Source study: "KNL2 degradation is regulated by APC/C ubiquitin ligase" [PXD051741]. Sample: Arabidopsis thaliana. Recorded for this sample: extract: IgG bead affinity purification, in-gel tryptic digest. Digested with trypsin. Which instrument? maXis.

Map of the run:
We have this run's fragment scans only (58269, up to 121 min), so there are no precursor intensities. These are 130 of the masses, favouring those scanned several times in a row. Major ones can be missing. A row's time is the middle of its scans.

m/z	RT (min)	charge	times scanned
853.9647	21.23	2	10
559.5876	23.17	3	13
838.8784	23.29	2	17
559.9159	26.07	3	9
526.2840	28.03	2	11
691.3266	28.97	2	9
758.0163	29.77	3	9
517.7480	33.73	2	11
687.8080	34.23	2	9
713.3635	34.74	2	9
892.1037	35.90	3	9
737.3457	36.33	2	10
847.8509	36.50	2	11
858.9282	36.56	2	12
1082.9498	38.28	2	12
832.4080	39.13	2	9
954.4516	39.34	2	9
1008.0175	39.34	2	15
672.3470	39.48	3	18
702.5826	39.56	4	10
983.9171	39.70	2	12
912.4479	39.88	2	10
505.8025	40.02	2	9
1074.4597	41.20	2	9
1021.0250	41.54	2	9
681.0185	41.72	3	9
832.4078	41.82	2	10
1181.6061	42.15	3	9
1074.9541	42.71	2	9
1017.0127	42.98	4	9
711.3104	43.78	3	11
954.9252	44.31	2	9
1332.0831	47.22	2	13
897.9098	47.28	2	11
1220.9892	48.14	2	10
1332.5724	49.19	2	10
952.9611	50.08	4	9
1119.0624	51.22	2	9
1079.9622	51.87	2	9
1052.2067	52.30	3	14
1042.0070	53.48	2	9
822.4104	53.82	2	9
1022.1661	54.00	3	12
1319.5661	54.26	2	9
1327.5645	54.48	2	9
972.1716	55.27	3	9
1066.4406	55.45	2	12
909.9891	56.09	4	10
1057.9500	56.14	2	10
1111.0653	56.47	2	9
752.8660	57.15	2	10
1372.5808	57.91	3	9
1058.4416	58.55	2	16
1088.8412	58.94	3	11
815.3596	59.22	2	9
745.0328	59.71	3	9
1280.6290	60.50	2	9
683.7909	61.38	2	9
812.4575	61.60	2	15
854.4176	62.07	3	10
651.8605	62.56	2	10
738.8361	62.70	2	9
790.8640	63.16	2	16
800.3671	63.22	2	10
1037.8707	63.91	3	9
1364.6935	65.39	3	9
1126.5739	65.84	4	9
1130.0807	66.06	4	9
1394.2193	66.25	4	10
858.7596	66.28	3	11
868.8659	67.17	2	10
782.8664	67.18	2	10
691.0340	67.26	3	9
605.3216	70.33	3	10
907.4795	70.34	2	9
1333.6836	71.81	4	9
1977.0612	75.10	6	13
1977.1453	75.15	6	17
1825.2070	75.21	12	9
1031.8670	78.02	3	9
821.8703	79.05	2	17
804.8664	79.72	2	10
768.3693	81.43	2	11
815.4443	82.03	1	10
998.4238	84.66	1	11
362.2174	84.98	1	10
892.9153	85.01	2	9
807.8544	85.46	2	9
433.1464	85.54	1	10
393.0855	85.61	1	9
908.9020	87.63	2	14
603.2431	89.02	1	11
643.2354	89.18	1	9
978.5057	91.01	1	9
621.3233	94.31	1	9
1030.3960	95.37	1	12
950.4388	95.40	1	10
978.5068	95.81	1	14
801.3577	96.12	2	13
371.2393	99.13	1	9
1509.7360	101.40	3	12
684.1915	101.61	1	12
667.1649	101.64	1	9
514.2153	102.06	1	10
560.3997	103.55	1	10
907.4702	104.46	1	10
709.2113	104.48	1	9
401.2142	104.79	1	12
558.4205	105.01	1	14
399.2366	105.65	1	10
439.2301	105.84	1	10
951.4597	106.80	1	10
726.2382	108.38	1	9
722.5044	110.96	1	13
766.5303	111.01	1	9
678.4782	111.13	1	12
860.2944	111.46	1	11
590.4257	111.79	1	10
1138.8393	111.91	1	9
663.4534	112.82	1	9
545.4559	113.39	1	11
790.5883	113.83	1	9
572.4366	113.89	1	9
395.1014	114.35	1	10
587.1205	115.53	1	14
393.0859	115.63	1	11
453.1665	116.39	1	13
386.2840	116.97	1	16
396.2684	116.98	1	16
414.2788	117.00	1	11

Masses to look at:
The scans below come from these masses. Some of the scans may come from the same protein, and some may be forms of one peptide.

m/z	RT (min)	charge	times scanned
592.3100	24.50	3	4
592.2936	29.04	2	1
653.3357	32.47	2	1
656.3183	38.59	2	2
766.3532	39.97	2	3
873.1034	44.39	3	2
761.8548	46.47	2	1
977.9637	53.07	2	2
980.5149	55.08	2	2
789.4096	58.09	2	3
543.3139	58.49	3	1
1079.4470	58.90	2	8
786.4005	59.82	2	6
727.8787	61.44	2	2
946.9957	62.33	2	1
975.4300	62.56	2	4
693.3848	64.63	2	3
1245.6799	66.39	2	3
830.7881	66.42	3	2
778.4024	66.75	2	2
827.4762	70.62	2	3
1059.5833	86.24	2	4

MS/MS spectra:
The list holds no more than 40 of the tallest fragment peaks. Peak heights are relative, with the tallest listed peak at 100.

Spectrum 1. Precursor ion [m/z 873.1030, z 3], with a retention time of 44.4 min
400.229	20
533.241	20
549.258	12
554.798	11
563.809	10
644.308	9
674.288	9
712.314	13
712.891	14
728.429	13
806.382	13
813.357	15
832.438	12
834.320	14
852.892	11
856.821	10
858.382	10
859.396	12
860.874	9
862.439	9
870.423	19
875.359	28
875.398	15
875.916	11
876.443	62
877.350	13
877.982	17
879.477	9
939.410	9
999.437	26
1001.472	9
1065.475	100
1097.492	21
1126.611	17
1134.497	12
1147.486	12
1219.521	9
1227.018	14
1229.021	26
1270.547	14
Sequences that fit:
1. VPSVLTSQNTVGQLQPNSGM[+15.9949]YPAGR: weak
Protein: hypothetical protein (At5g12120, A0A178U7T2), if the peptide is right
Peak annotations:
400.229	20	y4
533.241	20	y10 2+
549.258	12	?
554.798	11	?
563.809	10	?
644.308	9	?
674.288	9	?
712.314	13	?
712.891	14	?
728.429	13	?
806.382	13	?
813.357	15	?
832.438	12	?
834.320	14	?
852.892	11	?
856.821	10	?
858.382	10	?
859.396	12	?
860.874	9	?
862.439	9	?
870.423	19	?
875.359	28	?
875.398	15	?
875.916	11	?
876.443	62	?
877.350	13	?
877.982	17	?
879.477	9	?
939.410	9	?
999.437	26	?
1001.472	9	?
1065.475	100	y10
1097.492	21	?
1126.611	17	b11
1134.497	12	?
1147.486	12	?
1219.521	9	?
1227.018	14	?
1229.021	26	?
1270.547	14	?

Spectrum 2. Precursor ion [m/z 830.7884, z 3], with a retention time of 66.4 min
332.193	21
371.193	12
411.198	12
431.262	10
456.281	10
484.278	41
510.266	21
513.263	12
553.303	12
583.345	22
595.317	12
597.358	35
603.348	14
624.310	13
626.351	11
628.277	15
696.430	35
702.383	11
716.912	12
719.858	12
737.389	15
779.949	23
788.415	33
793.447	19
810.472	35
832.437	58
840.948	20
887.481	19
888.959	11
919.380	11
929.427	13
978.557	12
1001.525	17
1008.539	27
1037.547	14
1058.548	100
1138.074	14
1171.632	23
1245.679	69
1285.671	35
Sequences that fit:
1. IAADLLVNPAQVNIGNVDELVANK: very strong
Protein: DEAD-box ATP-dependent RNA helicase 14 (RH14, Q8H136) (or a close relative)
Peak annotations:
332.193	21	y3
371.193	12	b4
411.198	12	int NPAQ
431.262	10	y4
456.281	10	a5
484.278	41	b5
510.266	21	int PAQVN
513.263	12	?
553.303	12	?
583.345	22	?
595.317	12	?
597.358	35	b6
603.348	14	?
624.310	13	?
626.351	11	?
628.277	15	?
696.430	35	b7
702.383	11	?
716.912	12	?
719.858	12	?
737.389	15	?
779.949	23	?
788.415	33	y7
793.447	19	b8-NH3
810.472	35	b8
832.437	58	y16-NH3 2+
840.948	20	y16 2+
887.481	19	y8
888.959	11	y17-H2O 2+
919.380	11	?
929.427	13	?
978.557	12	b10
1001.525	17	y9
1008.539	27	?
1037.547	14	?
1058.548	100	y10
1138.074	14	?
1171.632	23	y11
1245.679	69	precursor 2+
1285.671	35	y12

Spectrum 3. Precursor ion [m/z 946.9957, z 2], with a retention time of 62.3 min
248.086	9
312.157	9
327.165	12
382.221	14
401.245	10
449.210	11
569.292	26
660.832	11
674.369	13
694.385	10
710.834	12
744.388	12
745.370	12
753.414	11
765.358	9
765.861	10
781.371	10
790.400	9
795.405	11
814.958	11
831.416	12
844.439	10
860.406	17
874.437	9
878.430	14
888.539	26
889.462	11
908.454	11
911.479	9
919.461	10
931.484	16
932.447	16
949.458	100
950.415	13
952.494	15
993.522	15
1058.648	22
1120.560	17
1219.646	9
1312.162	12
Sequences that fit:
1. M[+15.9949]SEITQEGISLVEVITK: weak
Protein: Protein transport Sec1b (SEC1B, Q9SZ77), if the peptide is right
Peak annotations:
248.086	9	?
312.157	9	?
327.165	12	?
382.221	14	?
401.245	10	?
449.210	11	?
569.292	26	?
660.832	11	?
674.369	13	?
694.385	10	?
710.834	12	?
744.388	12	?
745.370	12	?
753.414	11	?
765.358	9	?
765.861	10	?
781.371	10	?
790.400	9	?
795.405	11	?
814.958	11	?
831.416	12	?
844.439	10	?
860.406	17	?
874.437	9	?
878.430	14	?
888.539	26	y8
889.462	11	?
908.454	11	?
911.479	9	?
919.461	10	?
931.484	16	?
932.447	16	?
949.458	100	?
950.415	13	?
952.494	15	?
993.522	15	?
1058.648	22	y10
1120.560	17	?
1219.646	9	?
1312.162	12	?

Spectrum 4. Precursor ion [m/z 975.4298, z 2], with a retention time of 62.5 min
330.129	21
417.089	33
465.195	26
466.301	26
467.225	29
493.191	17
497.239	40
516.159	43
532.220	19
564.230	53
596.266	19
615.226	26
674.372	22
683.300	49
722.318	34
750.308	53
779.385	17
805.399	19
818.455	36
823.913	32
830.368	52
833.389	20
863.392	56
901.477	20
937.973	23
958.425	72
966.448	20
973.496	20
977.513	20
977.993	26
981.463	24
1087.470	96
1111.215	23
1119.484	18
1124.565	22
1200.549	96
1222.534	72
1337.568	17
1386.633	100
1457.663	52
Sequences that fit:
1. AEEYAWLEQFSEEYR: very strong
Protein: Transcription factor 25 (At2g46900, A0A178VSX5)
Peak annotations:
330.129	21	b3
417.089	33	?
465.195	26	a4
466.301	26	?
467.225	29	y3
493.191	17	b4
497.239	40	?
516.159	43	?
532.220	19	?
564.230	53	b5
596.266	19	y4
615.226	26	?
674.372	22	?
683.300	49	y5
722.318	34	a6
750.308	53	b6
779.385	17	?
805.399	19	?
818.455	36	?
823.913	32	?
830.368	52	y6
833.389	20	?
863.392	56	b7
901.477	20	?
937.973	23	?
958.425	72	y7
966.448	20	?
973.496	20	?
977.513	20	?
977.993	26	?
981.463	24	?
1087.470	96	y8
1111.215	23	?
1119.484	18	?
1124.565	22	?
1200.549	96	y9
1222.534	72	?
1337.568	17	b11-NH3
1386.633	100	y10
1457.663	52	y11

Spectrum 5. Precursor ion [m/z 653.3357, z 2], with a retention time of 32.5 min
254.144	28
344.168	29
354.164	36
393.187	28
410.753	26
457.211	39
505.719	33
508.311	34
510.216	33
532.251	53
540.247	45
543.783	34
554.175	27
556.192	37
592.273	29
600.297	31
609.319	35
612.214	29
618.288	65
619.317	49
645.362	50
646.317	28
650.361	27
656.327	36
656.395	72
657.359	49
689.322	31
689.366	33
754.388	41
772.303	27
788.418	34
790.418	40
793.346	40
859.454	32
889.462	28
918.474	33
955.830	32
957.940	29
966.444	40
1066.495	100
Sequences that fit:
1. VGETQTWQLSR selected as M+1: moderate
Protein: Protein transport Sec1b (SEC1B, Q9SZ77), if the peptide is right
Peak annotations:
254.144	28	?
344.168	29	?
354.164	36	?
393.187	28	?
410.753	26	?
457.211	39	?
505.719	33	?
508.311	34	?
510.216	33	?
532.251	53	?
540.247	45	?
543.783	34	?
554.175	27	?
556.192	37	?
592.273	29	?
600.297	31	?
609.319	35	?
612.214	29	?
618.288	65	?
619.317	49	?
645.362	50	?
646.317	28	?
650.361	27	?
656.327	36	?
656.395	72	?
657.359	49	?
689.322	31	?
689.366	33	y5
754.388	41	?
772.303	27	?
788.418	34	?
790.418	40	y6
793.346	40	?
859.454	32	?
889.462	28	?
918.474	33	y7
955.830	32	?
957.940	29	?
966.444	40	?
1066.495	100	?

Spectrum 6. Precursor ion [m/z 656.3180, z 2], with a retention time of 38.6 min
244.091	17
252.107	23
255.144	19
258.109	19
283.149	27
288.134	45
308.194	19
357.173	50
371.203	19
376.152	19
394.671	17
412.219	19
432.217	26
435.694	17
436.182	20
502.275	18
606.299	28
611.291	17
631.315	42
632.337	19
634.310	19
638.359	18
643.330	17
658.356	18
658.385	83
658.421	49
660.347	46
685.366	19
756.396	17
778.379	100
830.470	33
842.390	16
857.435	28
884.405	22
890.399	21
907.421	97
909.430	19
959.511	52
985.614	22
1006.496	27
Sequences that fit:
1. GTFVEFENNVR: very strong
Protein: Exocyst subunit Exo70 family protein (EXO70F1, F4K8Y6)
Peak annotations:
244.091	17	?
252.107	23	?
255.144	19	?
258.109	19	?
283.149	27	?
288.134	45	b3-H2O
308.194	19	?
357.173	50	?
371.203	19	y3-NH3
376.152	19	?
394.671	17	?
412.219	19	?
432.217	26	?
435.694	17	?
436.182	20	?
502.275	18	y4
606.299	28	?
611.291	17	?
631.315	42	y5
632.337	19	?
634.310	19	?
638.359	18	?
643.330	17	?
658.356	18	?
658.385	83	?
658.421	49	?
660.347	46	?
685.366	19	?
756.396	17	?
778.379	100	y6
830.470	33	?
842.390	16	?
857.435	28	?
884.405	22	?
890.399	21	y7-NH3
907.421	97	y7
909.430	19	?
959.511	52	?
985.614	22	?
1006.496	27	y8

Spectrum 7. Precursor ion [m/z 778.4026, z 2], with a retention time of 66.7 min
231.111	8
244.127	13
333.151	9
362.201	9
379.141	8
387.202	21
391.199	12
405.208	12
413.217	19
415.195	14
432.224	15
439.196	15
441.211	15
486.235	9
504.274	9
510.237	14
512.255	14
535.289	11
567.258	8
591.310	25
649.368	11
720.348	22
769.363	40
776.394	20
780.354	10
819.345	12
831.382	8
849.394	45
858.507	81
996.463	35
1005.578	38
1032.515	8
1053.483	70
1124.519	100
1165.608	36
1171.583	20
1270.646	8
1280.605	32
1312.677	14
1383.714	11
Sequences that fit:
1. TAAFC[+57.0215]FPIISGIMK: strong
Protein: DEAD-box ATP-dependent RNA helicase 37 (RH37, Q84W89) (or a close relative)
Peak annotations:
231.111	8	?
244.127	13	b3
333.151	9	?
362.201	9	?
379.141	8	int AFC[+57.0215]
387.202	21	?
391.199	12	b4
405.208	12	?
413.217	19	?
415.195	14	?
432.224	15	?
439.196	15	?
441.211	15	?
486.235	9	?
504.274	9	?
510.237	14	?
512.255	14	?
535.289	11	y5
567.258	8	?
591.310	25	?
649.368	11	?
720.348	22	?
769.363	40	?
776.394	20	?
780.354	10	?
819.345	12	?
831.382	8	?
849.394	45	?
858.507	81	y8
996.463	35	?
1005.578	38	y9
1032.515	8	?
1053.483	70	?
1124.519	100	?
1165.608	36	y10
1171.583	20	?
1270.646	8	?
1280.605	32	?
1312.677	14	y11
1383.714	11	y12
Further peaks fit a co-eluting peptide: QFGVAGFEESVETR/2 at m/z 778.37, with y3 405.208, b4 432.224, y4 504.274, y5 591.310, y6 720.348, y7 849.394, y8 996.463, y9 1053.483, y10 1124.519, y12 1280.605

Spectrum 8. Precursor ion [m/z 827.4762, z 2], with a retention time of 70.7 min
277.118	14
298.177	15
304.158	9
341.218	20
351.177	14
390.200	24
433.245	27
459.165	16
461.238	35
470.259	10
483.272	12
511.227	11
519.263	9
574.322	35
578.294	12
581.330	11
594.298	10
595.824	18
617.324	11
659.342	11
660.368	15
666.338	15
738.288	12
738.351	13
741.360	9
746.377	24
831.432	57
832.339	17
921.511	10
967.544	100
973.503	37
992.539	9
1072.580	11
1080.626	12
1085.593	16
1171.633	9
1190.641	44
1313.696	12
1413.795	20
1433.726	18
Sequences that fit:
1. [+26.0157]-TLGYLIPGFLHLQR: weak
Protein: DEAD-box ATP-dependent RNA helicase 14 (RH14, Q8H136), if the peptide is right
Peak annotations:
277.118	14	?
298.177	15	b3
304.158	9	?
341.218	20	?
351.177	14	?
390.200	24	?
433.245	27	a4
459.165	16	?
461.238	35	b4
470.259	10	?
483.272	12	?
511.227	11	?
519.263	9	?
574.322	35	b5
578.294	12	?
581.330	11	?
594.298	10	?
595.824	18	?
617.324	11	?
659.342	11	?
660.368	15	?
666.338	15	?
738.288	12	?
738.351	13	?
741.360	9	?
746.377	24	?
831.432	57	?
832.339	17	?
921.511	10	?
967.544	100	y8
973.503	37	?
992.539	9	?
1072.580	11	?
1080.626	12	y9
1085.593	16	?
1171.633	9	?
1190.641	44	?
1313.696	12	?
1413.795	20	y12
1433.726	18	?

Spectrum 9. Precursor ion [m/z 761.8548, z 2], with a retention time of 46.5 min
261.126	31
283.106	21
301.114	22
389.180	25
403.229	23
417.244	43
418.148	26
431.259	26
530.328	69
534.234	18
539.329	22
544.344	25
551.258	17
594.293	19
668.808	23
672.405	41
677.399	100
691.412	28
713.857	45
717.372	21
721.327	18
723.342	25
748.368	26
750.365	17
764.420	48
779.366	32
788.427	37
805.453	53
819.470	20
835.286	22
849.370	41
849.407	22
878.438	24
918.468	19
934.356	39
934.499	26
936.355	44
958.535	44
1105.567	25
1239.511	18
Sequences that fit:
1. GILEEEEENFTGR: strong
Protein: ARM repeat superfamily protein (C24_LOCUS22903, A0A5S9Y6C9)
Peak annotations:
261.126	31	?
283.106	21	?
301.114	22	?
389.180	25	?
403.229	23	?
417.244	43	?
418.148	26	?
431.259	26	?
530.328	69	?
534.234	18	?
539.329	22	?
544.344	25	?
551.258	17	?
594.293	19	y5
668.808	23	?
672.405	41	?
677.399	100	?
691.412	28	?
713.857	45	?
717.372	21	?
721.327	18	?
723.342	25	y6
748.368	26	?
750.365	17	?
764.420	48	?
779.366	32	?
788.427	37	?
805.453	53	?
819.470	20	?
835.286	22	?
849.370	41	?
849.407	22	?
878.438	24	?
918.468	19	?
934.356	39	?
934.499	26	?
936.355	44	?
958.535	44	?
1105.567	25	?
1239.511	18	y10

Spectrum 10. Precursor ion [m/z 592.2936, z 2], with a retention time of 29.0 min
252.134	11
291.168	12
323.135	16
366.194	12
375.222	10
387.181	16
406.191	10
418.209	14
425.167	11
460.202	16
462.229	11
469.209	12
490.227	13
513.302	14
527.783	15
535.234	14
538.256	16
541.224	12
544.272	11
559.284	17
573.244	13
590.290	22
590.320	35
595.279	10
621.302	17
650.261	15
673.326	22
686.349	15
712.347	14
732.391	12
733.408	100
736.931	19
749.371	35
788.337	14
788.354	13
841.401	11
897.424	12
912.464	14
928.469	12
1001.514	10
Sequences that fit:
1. SPSSLSSDYIK: weak
Protein: Sorting nexin 2B (SNX2B, B9DFS6), if the peptide is right
Peak annotations:
252.134	11	?
291.168	12	?
323.135	16	?
366.194	12	?
375.222	10	?
387.181	16	?
406.191	10	?
418.209	14	?
425.167	11	?
460.202	16	?
462.229	11	?
469.209	12	?
490.227	13	?
513.302	14	?
527.783	15	?
535.234	14	?
538.256	16	?
541.224	12	?
544.272	11	?
559.284	17	?
573.244	13	?
590.290	22	?
590.320	35	?
595.279	10	?
621.302	17	?
650.261	15	?
673.326	22	?
686.349	15	?
712.347	14	y6
732.391	12	?
733.408	100	?
736.931	19	?
749.371	35	?
788.337	14	?
788.354	13	?
841.401	11	?
897.424	12	?
912.464	14	y8
928.469	12	?
1001.514	10	?

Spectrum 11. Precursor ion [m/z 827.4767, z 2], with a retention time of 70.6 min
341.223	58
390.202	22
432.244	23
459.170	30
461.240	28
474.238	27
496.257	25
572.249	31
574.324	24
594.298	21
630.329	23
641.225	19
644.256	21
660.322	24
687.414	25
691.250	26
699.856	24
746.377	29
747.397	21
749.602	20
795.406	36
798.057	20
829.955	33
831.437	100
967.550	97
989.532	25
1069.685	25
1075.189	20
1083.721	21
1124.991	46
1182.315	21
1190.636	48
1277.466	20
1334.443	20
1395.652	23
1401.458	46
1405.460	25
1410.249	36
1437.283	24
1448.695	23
Sequences that fit: no reliable match

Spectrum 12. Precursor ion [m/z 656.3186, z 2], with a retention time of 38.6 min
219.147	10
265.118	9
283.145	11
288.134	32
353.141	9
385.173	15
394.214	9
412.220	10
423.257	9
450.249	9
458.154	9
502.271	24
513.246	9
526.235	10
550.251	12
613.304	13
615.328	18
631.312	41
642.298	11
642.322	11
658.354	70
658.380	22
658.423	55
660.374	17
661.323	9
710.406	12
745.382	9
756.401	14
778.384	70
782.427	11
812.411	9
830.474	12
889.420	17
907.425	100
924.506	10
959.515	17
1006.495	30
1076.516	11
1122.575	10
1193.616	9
The same precursor as scan 6 and at about the same time. Shared peaks include that scan's y4, y5, y6, y7 and y8.
Sequences that fit:
1. GTFVEFENNVR: very strong
Protein: Exocyst subunit Exo70 family protein (EXO70F1, F4K8Y6)
Peak annotations:
219.147	10	?
265.118	9	?
283.145	11	?
288.134	32	b3-H2O
353.141	9	?
385.173	15	?
394.214	9	?
412.220	10	?
423.257	9	?
450.249	9	?
458.154	9	?
502.271	24	y4
513.246	9	?
526.235	10	?
550.251	12	?
613.304	13	y5-H2O
615.328	18	?
631.312	41	y5
642.298	11	?
642.322	11	?
658.354	70	?
658.380	22	?
658.423	55	?
660.374	17	?
661.323	9	?
710.406	12	?
745.382	9	?
756.401	14	?
778.384	70	y6
782.427	11	?
812.411	9	?
830.474	12	?
889.420	17	y7-H2O
907.425	100	y7
924.506	10	?
959.515	17	?
1006.495	30	y8
1076.516	11	?
1122.575	10	?
1193.616	9	?

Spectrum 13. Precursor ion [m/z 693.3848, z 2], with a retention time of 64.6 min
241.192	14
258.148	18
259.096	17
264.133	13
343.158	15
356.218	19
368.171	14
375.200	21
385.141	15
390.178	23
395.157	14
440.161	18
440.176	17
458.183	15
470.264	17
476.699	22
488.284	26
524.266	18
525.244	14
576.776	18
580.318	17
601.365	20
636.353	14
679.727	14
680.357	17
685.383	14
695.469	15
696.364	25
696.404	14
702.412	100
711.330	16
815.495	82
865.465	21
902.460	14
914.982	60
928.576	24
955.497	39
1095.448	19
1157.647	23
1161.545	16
Sequences that fit:
1. EVDNLLTLLAER: very strong
Protein: E3 ubiquitin-protein ligase COP1 (COP1, P43254)
Peak annotations:
241.192	14	?
258.148	18	?
259.096	17	?
264.133	13	?
343.158	15	int DNL
356.218	19	?
368.171	14	?
375.200	21	y3
385.141	15	?
390.178	23	?
395.157	14	?
440.161	18	?
440.176	17	b4-H2O
458.183	15	b4
470.264	17	y4-H2O
476.699	22	?
488.284	26	y4
524.266	18	?
525.244	14	?
576.776	18	?
580.318	17	?
601.365	20	y5
636.353	14	?
679.727	14	?
680.357	17	?
685.383	14	y6-NH3
695.469	15	?
696.364	25	?
696.404	14	?
702.412	100	y6
711.330	16	?
815.495	82	y7
865.465	21	?
902.460	14	?
914.982	60	?
928.576	24	y8
955.497	39	?
1095.448	19	?
1157.647	23	y10
1161.545	16	?

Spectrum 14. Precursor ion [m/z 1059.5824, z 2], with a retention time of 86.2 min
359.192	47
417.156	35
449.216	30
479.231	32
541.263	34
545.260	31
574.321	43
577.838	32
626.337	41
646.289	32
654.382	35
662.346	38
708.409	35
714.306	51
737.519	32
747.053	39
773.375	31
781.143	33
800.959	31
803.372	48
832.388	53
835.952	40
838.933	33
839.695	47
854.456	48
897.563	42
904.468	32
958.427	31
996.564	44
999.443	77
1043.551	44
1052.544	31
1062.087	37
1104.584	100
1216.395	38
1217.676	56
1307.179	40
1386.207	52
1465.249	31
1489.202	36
Sequences that fit:
1. SSALLTVQTLLSELSSLEAR: strong
Protein: Sorting nexin 2B (SNX2B, B9DFS6)
Peak annotations:
359.192	47	b4
417.156	35	?
449.216	30	?
479.231	32	?
541.263	34	?
545.260	31	?
574.321	43	?
577.838	32	?
626.337	41	?
646.289	32	?
654.382	35	b7-H2O
662.346	38	y6
708.409	35	?
714.306	51	?
737.519	32	?
747.053	39	?
773.375	31	?
781.143	33	?
800.959	31	?
803.372	48	?
832.388	53	?
835.952	40	?
838.933	33	?
839.695	47	?
854.456	48	?
897.563	42	?
904.468	32	y8
958.427	31	?
996.564	44	b10-H2O
999.443	77	?
1043.551	44	?
1052.544	31	?
1062.087	37	?
1104.584	100	y10
1216.395	38	?
1217.676	56	y11
1307.179	40	?
1386.207	52	?
1465.249	31	?
1489.202	36	?

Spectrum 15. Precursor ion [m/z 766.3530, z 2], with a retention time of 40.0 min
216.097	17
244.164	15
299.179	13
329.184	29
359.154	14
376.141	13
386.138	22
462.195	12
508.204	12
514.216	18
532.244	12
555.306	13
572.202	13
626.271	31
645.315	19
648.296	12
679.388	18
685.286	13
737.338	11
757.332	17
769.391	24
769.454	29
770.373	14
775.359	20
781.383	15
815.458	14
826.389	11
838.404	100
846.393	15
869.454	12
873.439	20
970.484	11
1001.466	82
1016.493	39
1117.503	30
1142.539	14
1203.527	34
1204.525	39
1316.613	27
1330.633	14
Sequences that fit:
1. TNLSDYGGSEFSVR: strong
Protein: Sorting nexin 2B (SNX2B, B9DFS6)
Peak annotations:
216.097	17	b2
244.164	15	?
299.179	13	?
329.184	29	b3
359.154	14	?
376.141	13	?
386.138	22	?
462.195	12	?
508.204	12	?
514.216	18	b5-NH3
532.244	12	?
555.306	13	?
572.202	13	?
626.271	31	?
645.315	19	?
648.296	12	?
679.388	18	?
685.286	13	?
737.338	11	?
757.332	17	?
769.391	24	?
769.454	29	?
770.373	14	?
775.359	20	?
781.383	15	y7
815.458	14	?
826.389	11	?
838.404	100	y8
846.393	15	?
869.454	12	?
873.439	20	?
970.484	11	?
1001.466	82	y9
1016.493	39	?
1117.503	30	?
1142.539	14	?
1203.527	34	y11
1204.525	39	y11 13C
1316.613	27	y12
1330.633	14	?

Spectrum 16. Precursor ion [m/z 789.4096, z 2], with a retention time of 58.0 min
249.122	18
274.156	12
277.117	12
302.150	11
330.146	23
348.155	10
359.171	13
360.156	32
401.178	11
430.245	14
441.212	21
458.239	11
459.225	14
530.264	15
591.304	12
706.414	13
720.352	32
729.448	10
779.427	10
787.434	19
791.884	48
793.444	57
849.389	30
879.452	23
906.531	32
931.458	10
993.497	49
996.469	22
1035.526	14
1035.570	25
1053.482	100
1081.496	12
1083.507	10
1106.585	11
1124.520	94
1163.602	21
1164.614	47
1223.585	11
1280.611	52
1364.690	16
Sequences that fit:
1. LTAEGINTVEDFLR: strong
Protein: Calmodulin-binding protein 60 B (CBP60B, Q9FKL6)
Peak annotations:
249.122	18	?
274.156	12	?
277.117	12	?
302.150	11	?
330.146	23	?
348.155	10	?
359.171	13	?
360.156	32	?
401.178	11	?
430.245	14	?
441.212	21	?
458.239	11	?
459.225	14	?
530.264	15	?
591.304	12	?
706.414	13	?
720.352	32	?
729.448	10	?
779.427	10	?
787.434	19	?
791.884	48	?
793.444	57	?
849.389	30	?
879.452	23	y7
906.531	32	?
931.458	10	?
993.497	49	y8
996.469	22	?
1035.526	14	?
1035.570	25	?
1053.482	100	?
1081.496	12	?
1083.507	10	?
1106.585	11	y9
1124.520	94	?
1163.602	21	y10
1164.614	47	?
1223.585	11	?
1280.611	52	?
1364.690	16	?

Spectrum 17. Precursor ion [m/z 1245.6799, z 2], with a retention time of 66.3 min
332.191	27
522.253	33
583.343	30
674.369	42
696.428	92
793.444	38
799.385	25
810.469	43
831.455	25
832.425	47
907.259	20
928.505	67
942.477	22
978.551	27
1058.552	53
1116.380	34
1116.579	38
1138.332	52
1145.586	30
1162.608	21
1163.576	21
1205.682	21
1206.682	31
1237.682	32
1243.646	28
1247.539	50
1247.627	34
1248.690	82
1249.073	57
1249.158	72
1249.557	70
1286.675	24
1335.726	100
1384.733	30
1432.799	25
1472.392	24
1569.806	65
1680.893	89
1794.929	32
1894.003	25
Same neutral mass as scan 2, at another charge and at about the same time. Recurring here: scan 2's b7, b8, b10, y3 and y10.
Sequences that fit:
1. IAADLLVNPAQVNIGNVDELVANK: strong
Protein: DEAD-box ATP-dependent RNA helicase 14 (RH14, Q8H136) (or a close relative)
Peak annotations:
332.191	27	y3
522.253	33	?
583.343	30	?
674.369	42	?
696.428	92	b7
793.444	38	b8-NH3
799.385	25	?
810.469	43	b8
831.455	25	?
832.425	47	y16-NH3 2+
907.259	20	?
928.505	67	?
942.477	22	?
978.551	27	b10
1058.552	53	y10
1116.380	34	?
1116.579	38	?
1138.332	52	?
1145.586	30	?
1162.608	21	?
1163.576	21	?
1205.682	21	b12
1206.682	31	b12 13C
1237.682	32	?
1243.646	28	?
1247.539	50	?
1247.627	34	?
1248.690	82	?
1249.073	57	?
1249.158	72	?
1249.557	70	?
1286.675	24	?
1335.726	100	?
1384.733	30	y13
1432.799	25	b14
1472.392	24	?
1569.806	65	?
1680.893	89	y16
1794.929	32	y17
1894.003	25	y18

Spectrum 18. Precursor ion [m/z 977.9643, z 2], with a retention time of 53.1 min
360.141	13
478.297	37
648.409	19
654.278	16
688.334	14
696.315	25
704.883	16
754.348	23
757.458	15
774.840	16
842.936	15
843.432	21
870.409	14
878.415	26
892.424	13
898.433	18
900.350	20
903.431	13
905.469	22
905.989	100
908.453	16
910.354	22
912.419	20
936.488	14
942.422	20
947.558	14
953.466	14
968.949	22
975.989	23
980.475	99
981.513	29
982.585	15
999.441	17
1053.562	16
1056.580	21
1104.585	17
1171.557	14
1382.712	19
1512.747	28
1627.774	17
Sequences that fit:
1. AQQDMGETM[+15.9949]GELGLAFIK: moderate
2. AQQDM[+15.9949]GETMGELGLAFIK: very weak
Protein: Sorting nexin 2B (SNX2B, B9DFS6) (or a close relative)
Peak annotations under the best match:
360.141	13	?
478.297	37	?
648.409	19	y6
654.278	16	?
688.334	14	?
696.315	25	?
704.883	16	?
754.348	23	?
757.458	15	?
774.840	16	?
842.936	15	?
843.432	21	?
870.409	14	?
878.415	26	y16 2+
892.424	13	?
898.433	18	?
900.350	20	?
903.431	13	?
905.469	22	?
905.989	100	?
908.453	16	?
910.354	22	?
912.419	20	?
936.488	14	?
942.422	20	?
947.558	14	y9
953.466	14	?
968.949	22	?
975.989	23	?
980.475	99	?
981.513	29	?
982.585	15	?
999.441	17	?
1053.562	16	?
1056.580	21	?
1104.585	17	?
1171.557	14	?
1382.712	19	?
1512.747	28	y14
1627.774	17	y15

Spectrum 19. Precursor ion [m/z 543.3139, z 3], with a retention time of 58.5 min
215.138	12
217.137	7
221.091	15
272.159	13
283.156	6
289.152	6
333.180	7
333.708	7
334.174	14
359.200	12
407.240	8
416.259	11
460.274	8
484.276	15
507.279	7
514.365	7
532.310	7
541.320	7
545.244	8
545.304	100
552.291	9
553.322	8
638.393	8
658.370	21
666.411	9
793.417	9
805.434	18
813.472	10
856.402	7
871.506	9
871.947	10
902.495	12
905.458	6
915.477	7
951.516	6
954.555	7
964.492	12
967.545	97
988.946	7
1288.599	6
Sequences that fit:
1. TLGYLIPGFLHLQR: very strong
Protein: DEAD-box ATP-dependent RNA helicase 14 (RH14, Q8H136)
Peak annotations:
215.138	12	b2
217.137	7	?
221.091	15	?
272.159	13	b3
283.156	6	?
289.152	6	?
333.180	7	?
333.708	7	y5 2+
334.174	14	int LGY
359.200	12	?
407.240	8	y6 2+
416.259	11	y3
460.274	8	?
484.276	15	y8 2+
507.279	7	?
514.365	7	?
532.310	7	y9-NH3 2+
541.320	7	?
545.244	8	?
545.304	100	?
552.291	9	int PGFLH
553.322	8	y4
638.393	8	?
658.370	21	?
666.411	9	y5
793.417	9	?
805.434	18	?
813.472	10	y6
856.402	7	?
871.506	9	?
871.947	10	?
902.495	12	?
905.458	6	?
915.477	7	?
951.516	6	?
954.555	7	?
964.492	12	?
967.545	97	y8
988.946	7	?
1288.599	6	?

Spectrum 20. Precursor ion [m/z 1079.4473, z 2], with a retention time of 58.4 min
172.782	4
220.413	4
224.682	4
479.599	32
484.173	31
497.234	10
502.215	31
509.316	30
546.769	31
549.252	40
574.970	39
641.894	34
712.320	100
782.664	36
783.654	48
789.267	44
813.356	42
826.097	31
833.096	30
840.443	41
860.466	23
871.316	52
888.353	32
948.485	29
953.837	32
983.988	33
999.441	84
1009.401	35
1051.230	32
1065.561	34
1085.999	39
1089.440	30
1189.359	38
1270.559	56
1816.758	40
Sequences that fit:
1. VEDSAAEEDIDGNGGNGFSM[+15.9949]K: weak
Protein: Auxin transporter-like protein 1 (LAX1, Q9LFB2), if the peptide is right
Peak annotations:
172.782	4	?
220.413	4	?
224.682	4	?
479.599	32	?
484.173	31	?
497.234	10	?
502.215	31	b5
509.316	30	?
546.769	31	?
549.252	40	?
574.970	39	?
641.894	34	?
712.320	100	?
782.664	36	?
783.654	48	?
789.267	44	?
813.356	42	y8
826.097	31	?
833.096	30	?
840.443	41	?
860.466	23	?
871.316	52	?
888.353	32	?
948.485	29	?
953.837	32	?
983.988	33	?
999.441	84	?
1009.401	35	?
1051.230	32	?
1065.561	34	?
1085.999	39	?
1089.440	30	?
1189.359	38	?
1270.559	56	?
1816.758	40	?

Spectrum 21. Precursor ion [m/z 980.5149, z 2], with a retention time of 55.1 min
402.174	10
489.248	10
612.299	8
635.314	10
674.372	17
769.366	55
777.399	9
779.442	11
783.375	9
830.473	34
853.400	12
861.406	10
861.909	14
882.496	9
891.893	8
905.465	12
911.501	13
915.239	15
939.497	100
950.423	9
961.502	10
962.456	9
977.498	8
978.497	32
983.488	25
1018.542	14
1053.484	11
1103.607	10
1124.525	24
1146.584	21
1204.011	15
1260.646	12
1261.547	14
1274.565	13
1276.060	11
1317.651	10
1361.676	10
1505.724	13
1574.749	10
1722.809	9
Sequences that fit:
1. EVILGSTSLDDPPQFITK: weak
Protein: SNARE-interacting protein KEULE (KEU, Q9C5X3), if the peptide is right
Peak annotations:
402.174	10	?
489.248	10	?
612.299	8	?
635.314	10	?
674.372	17	?
769.366	55	?
777.399	9	?
779.442	11	?
783.375	9	?
830.473	34	y7
853.400	12	?
861.406	10	?
861.909	14	?
882.496	9	b9-H2O
891.893	8	?
905.465	12	?
911.501	13	?
915.239	15	?
939.497	100	?
950.423	9	?
961.502	10	?
962.456	9	?
977.498	8	?
978.497	32	?
983.488	25	?
1018.542	14	?
1053.484	11	?
1103.607	10	?
1124.525	24	?
1146.584	21	?
1204.011	15	?
1260.646	12	y11
1261.547	14	?
1274.565	13	?
1276.060	11	?
1317.651	10	?
1361.676	10	y12
1505.724	13	y14
1574.749	10	?
1722.809	9	?

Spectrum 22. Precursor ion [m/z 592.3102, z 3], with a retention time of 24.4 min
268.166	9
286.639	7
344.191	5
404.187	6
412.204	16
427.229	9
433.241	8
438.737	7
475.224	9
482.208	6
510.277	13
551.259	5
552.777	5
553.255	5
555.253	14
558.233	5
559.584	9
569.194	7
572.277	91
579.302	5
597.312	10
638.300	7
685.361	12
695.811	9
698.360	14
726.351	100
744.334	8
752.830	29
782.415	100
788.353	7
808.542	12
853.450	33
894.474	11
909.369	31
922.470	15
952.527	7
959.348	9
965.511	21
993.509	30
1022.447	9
Sequences that fit:
1. NRPAASEPVAPLPANDR: very strong
Protein: DEAD-box ATP-dependent RNA helicase 37 (RH37, Q84W89)
Peak annotations:
268.166	9	int PVA
286.639	7	y5 2+
344.191	5	?
404.187	6	y3
412.204	16	b8 2+
427.229	9	y8 2+
433.241	8	?
438.737	7	?
475.224	9	y4
482.208	6	?
510.277	13	b5
551.259	5	?
552.777	5	?
553.255	5	?
555.253	14	y5-NH3
558.233	5	?
559.584	9	?
569.194	7	?
572.277	91	y5
579.302	5	b6-H2O
597.312	10	b6
638.300	7	?
685.361	12	y6
695.811	9	?
698.360	14	a7
726.351	100	b7
744.334	8	?
752.830	29	?
782.415	100	y7
788.353	7	?
808.542	12	?
853.450	33	y8
894.474	11	a9
909.369	31	?
922.470	15	b9
952.527	7	y9
959.348	9	?
965.511	21	a10
993.509	30	b10
1022.447	9	?

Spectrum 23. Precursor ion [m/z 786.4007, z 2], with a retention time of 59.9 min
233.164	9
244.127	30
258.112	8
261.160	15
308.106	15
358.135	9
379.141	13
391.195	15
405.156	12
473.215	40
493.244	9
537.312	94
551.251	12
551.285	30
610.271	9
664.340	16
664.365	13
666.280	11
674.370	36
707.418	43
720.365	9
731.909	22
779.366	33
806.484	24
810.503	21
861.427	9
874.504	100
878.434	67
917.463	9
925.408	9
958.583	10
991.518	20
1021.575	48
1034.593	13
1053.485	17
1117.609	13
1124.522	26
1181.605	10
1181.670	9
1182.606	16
Compared with scan 7, the neutral mass is about 16.00 Da heavier. Recurring here: scan 7's b3 and b4. Shifted by that mass: that scan's y5 to 551.285, y8 to 874.504, y9 to 1021.575, y10 to 1181.605.
Sequences that fit:
1. TAAFC[+57.0215]FPIISGIM[+15.9949]K: strong
Protein: DEAD-box ATP-dependent RNA helicase 37 (RH37, Q84W89) (or a close relative)
Peak annotations:
233.164	9	?
244.127	30	b3
258.112	8	?
261.160	15	?
308.106	15	?
358.135	9	?
379.141	13	int AFC[+57.0215]
391.195	15	b4
405.156	12	int C[+57.0215]FP
473.215	40	?
493.244	9	?
537.312	94	?
551.251	12	?
551.285	30	y5
610.271	9	?
664.340	16	?
664.365	13	y6
666.280	11	?
674.370	36	?
707.418	43	?
720.365	9	?
731.909	22	?
779.366	33	?
806.484	24	?
810.503	21	y8-CH4SO
861.427	9	?
874.504	100	y8
878.434	67	?
917.463	9	?
925.408	9	?
958.583	10	?
991.518	20	?
1021.575	48	y9
1034.593	13	?
1053.485	17	?
1117.609	13	y10-CH4SO
1124.522	26	?
1181.605	10	y10
1181.670	9	?
1182.606	16	?

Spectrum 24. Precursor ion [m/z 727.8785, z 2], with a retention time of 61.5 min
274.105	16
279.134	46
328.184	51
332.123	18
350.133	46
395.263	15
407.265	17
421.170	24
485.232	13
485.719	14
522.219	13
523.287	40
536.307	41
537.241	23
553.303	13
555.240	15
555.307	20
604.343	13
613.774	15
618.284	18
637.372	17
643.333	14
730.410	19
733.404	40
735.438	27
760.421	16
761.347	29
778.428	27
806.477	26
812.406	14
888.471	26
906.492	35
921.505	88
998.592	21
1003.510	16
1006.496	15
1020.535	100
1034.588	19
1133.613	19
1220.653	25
Sequences that fit:
1. FSDAIDAVITQFK: very strong
Protein: Probable Ufm1-specific protease (At3g48380, Q9STL8)
Peak annotations:
274.105	16	int SDA
279.134	46	?
328.184	51	?
332.123	18	b3-H2O
350.133	46	b3
395.263	15	?
407.265	17	?
421.170	24	b4
485.232	13	?
485.719	14	?
522.219	13	?
523.287	40	y4
536.307	41	?
537.241	23	?
553.303	13	?
555.240	15	?
555.307	20	?
604.343	13	?
613.774	15	?
618.284	18	?
637.372	17	?
643.333	14	?
730.410	19	?
733.404	40	?
735.438	27	y6
760.421	16	?
761.347	29	?
778.428	27	?
806.477	26	y7
812.406	14	?
888.471	26	?
906.492	35	?
921.505	88	y8
998.592	21	?
1003.510	16	?
1006.496	15	?
1020.535	100	?
1034.588	19	y9
1133.613	19	?
1220.653	25	y11

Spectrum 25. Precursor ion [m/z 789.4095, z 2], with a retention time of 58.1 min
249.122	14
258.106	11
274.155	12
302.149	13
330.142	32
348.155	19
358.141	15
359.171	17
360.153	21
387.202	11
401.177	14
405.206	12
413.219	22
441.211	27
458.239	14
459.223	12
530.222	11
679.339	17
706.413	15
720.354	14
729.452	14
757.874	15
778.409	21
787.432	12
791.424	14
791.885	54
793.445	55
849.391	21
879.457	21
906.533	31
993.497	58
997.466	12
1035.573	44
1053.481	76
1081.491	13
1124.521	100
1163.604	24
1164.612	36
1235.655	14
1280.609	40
The same precursor as scan 16 and at about the same time. Shared peaks include that scan's y7, y8 and y10.
Sequences that fit:
1. LTAEGINTVEDFLR: strong
Protein: Calmodulin-binding protein 60 B (CBP60B, Q9FKL6)
Peak annotations:
249.122	14	?
258.106	11	?
274.155	12	?
302.149	13	?
330.142	32	?
348.155	19	?
358.141	15	?
359.171	17	?
360.153	21	?
387.202	11	?
401.177	14	?
405.206	12	?
413.219	22	?
441.211	27	?
458.239	14	?
459.223	12	?
530.222	11	?
679.339	17	y5
706.413	15	?
720.354	14	?
729.452	14	?
757.874	15	?
778.409	21	y6
787.432	12	?
791.424	14	?
791.885	54	?
793.445	55	?
849.391	21	?
879.457	21	y7
906.533	31	?
993.497	58	y8
997.466	12	?
1035.573	44	?
1053.481	76	?
1081.491	13	?
1124.521	100	?
1163.604	24	y10
1164.612	36	?
1235.655	14	?
1280.609	40	?

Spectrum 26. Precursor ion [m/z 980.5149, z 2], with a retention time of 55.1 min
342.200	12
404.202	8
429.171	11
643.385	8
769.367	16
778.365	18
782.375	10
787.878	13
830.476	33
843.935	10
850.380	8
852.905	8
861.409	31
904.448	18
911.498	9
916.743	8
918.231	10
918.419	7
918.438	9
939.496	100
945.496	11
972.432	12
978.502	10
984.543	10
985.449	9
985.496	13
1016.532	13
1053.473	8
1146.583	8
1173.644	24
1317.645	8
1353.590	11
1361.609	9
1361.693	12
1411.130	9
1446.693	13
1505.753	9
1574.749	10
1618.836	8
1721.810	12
Sequences that fit:
1. EVILGSTSLDDPPQFITK: strong
Protein: SNARE-interacting protein KEULE (KEU, Q9C5X3)
Peak annotations:
342.200	12	b3
404.202	8	?
429.171	11	?
643.385	8	?
769.367	16	?
778.365	18	?
782.375	10	?
787.878	13	?
830.476	33	y7
843.935	10	?
850.380	8	?
852.905	8	?
861.409	31	?
904.448	18	?
911.498	9	?
916.743	8	?
918.231	10	?
918.419	7	?
918.438	9	?
939.496	100	?
945.496	11	y8
972.432	12	?
978.502	10	?
984.543	10	?
985.449	9	?
985.496	13	?
1016.532	13	?
1053.473	8	?
1146.583	8	?
1173.644	24	?
1317.645	8	?
1353.590	11	?
1361.609	9	?
1361.693	12	y12
1411.130	9	?
1446.693	13	?
1505.753	9	y14
1574.749	10	?
1618.836	8	y15
1721.810	12	?

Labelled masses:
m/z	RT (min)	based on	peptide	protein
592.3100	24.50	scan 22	NRPAASEPVAPLPANDR	RH37
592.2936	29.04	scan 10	SPSSLSSDYIK (uncertain)	SNX2B, if the peptide is right
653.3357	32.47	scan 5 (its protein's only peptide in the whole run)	VGETQTWQLSR selected as M+1 (uncertain)	SEC1B, if the peptide is right (rests on one peptide)
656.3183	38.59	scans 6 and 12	GTFVEFENNVR	EXO70F1
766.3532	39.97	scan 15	TNLSDYGGSEFSVR	SNX2B
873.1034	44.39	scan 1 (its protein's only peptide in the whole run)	VPSVLTSQNTVGQLQPNSGM[+15.9949]YPAGR (uncertain)	hypothetical protein (A0A178U7T2), if the peptide is right (rests on one peptide)
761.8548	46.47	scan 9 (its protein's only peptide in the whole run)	GILEEEEENFTGR	ARM repeat superfamily protein (A0A5S9Y6C9) (rests on one peptide)
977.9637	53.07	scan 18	AQQDMGETM[+15.9949]GELGLAFIK (site uncertain)	SNX2B (or a close relative)
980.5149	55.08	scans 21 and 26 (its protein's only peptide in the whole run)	EVILGSTSLDDPPQFITK	KEU (rests on one peptide)
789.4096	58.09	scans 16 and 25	LTAEGINTVEDFLR	CBP60B
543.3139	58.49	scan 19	TLGYLIPGFLHLQR	RH14
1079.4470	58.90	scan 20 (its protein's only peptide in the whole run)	VEDSAAEEDIDGNGGNGFSM[+15.9949]K (uncertain)	LAX1, if the peptide is right (rests on one peptide)
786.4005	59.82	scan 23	TAAFC[+57.0215]FPIISGIM[+15.9949]K	RH37 (or a close relative)
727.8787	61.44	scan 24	FSDAIDAVITQFK	At3g48380
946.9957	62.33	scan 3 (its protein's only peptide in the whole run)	M[+15.9949]SEITQEGISLVEVITK (uncertain)	SEC1B, if the peptide is right (rests on one peptide)
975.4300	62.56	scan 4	AEEYAWLEQFSEEYR	Transcription factor 25 (A0A178VSX5)
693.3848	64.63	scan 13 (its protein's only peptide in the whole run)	EVDNLLTLLAER	COP1 (rests on one peptide)
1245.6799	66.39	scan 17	IAADLLVNPAQVNIGNVDELVANK	RH14 (or a close relative)
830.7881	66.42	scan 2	IAADLLVNPAQVNIGNVDELVANK	RH14 (or a close relative)
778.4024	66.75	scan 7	TAAFC[+57.0215]FPIISGIMK	RH37 (or a close relative)
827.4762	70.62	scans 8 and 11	[+26.0157]-TLGYLIPGFLHLQR (only a guess)	RH14, if the peptide is right
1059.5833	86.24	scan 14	SSALLTVQTLLSELSSLEAR	SNX2B

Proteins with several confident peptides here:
- Scans 2, 17 and 19: 2 peptides of DEAD-box ATP-dependent RNA helicase 14 (RH14, Q8H136). These scans cover residues 209-222 and 352-375 of its 619 residues. 1 of the peptides could also come from a close relative. Scan 8 may belong here too.
- Scans 7, 22 and 23: 2 peptides of DEAD-box ATP-dependent RNA helicase 37 (RH37, Q84W89). These scans cover residues 37-53 and 210-223 of its 633 residues. 1 of the peptides could also come from a close relative.
- Scans 14, 15 and 18: 3 peptides of Sorting nexin 2B (SNX2B, B9DFS6). These scans cover residues 175-188, 367-384 and 451-470 of its 572 residues. 1 of the peptides could also come from a close relative. Scan 10 may belong here too.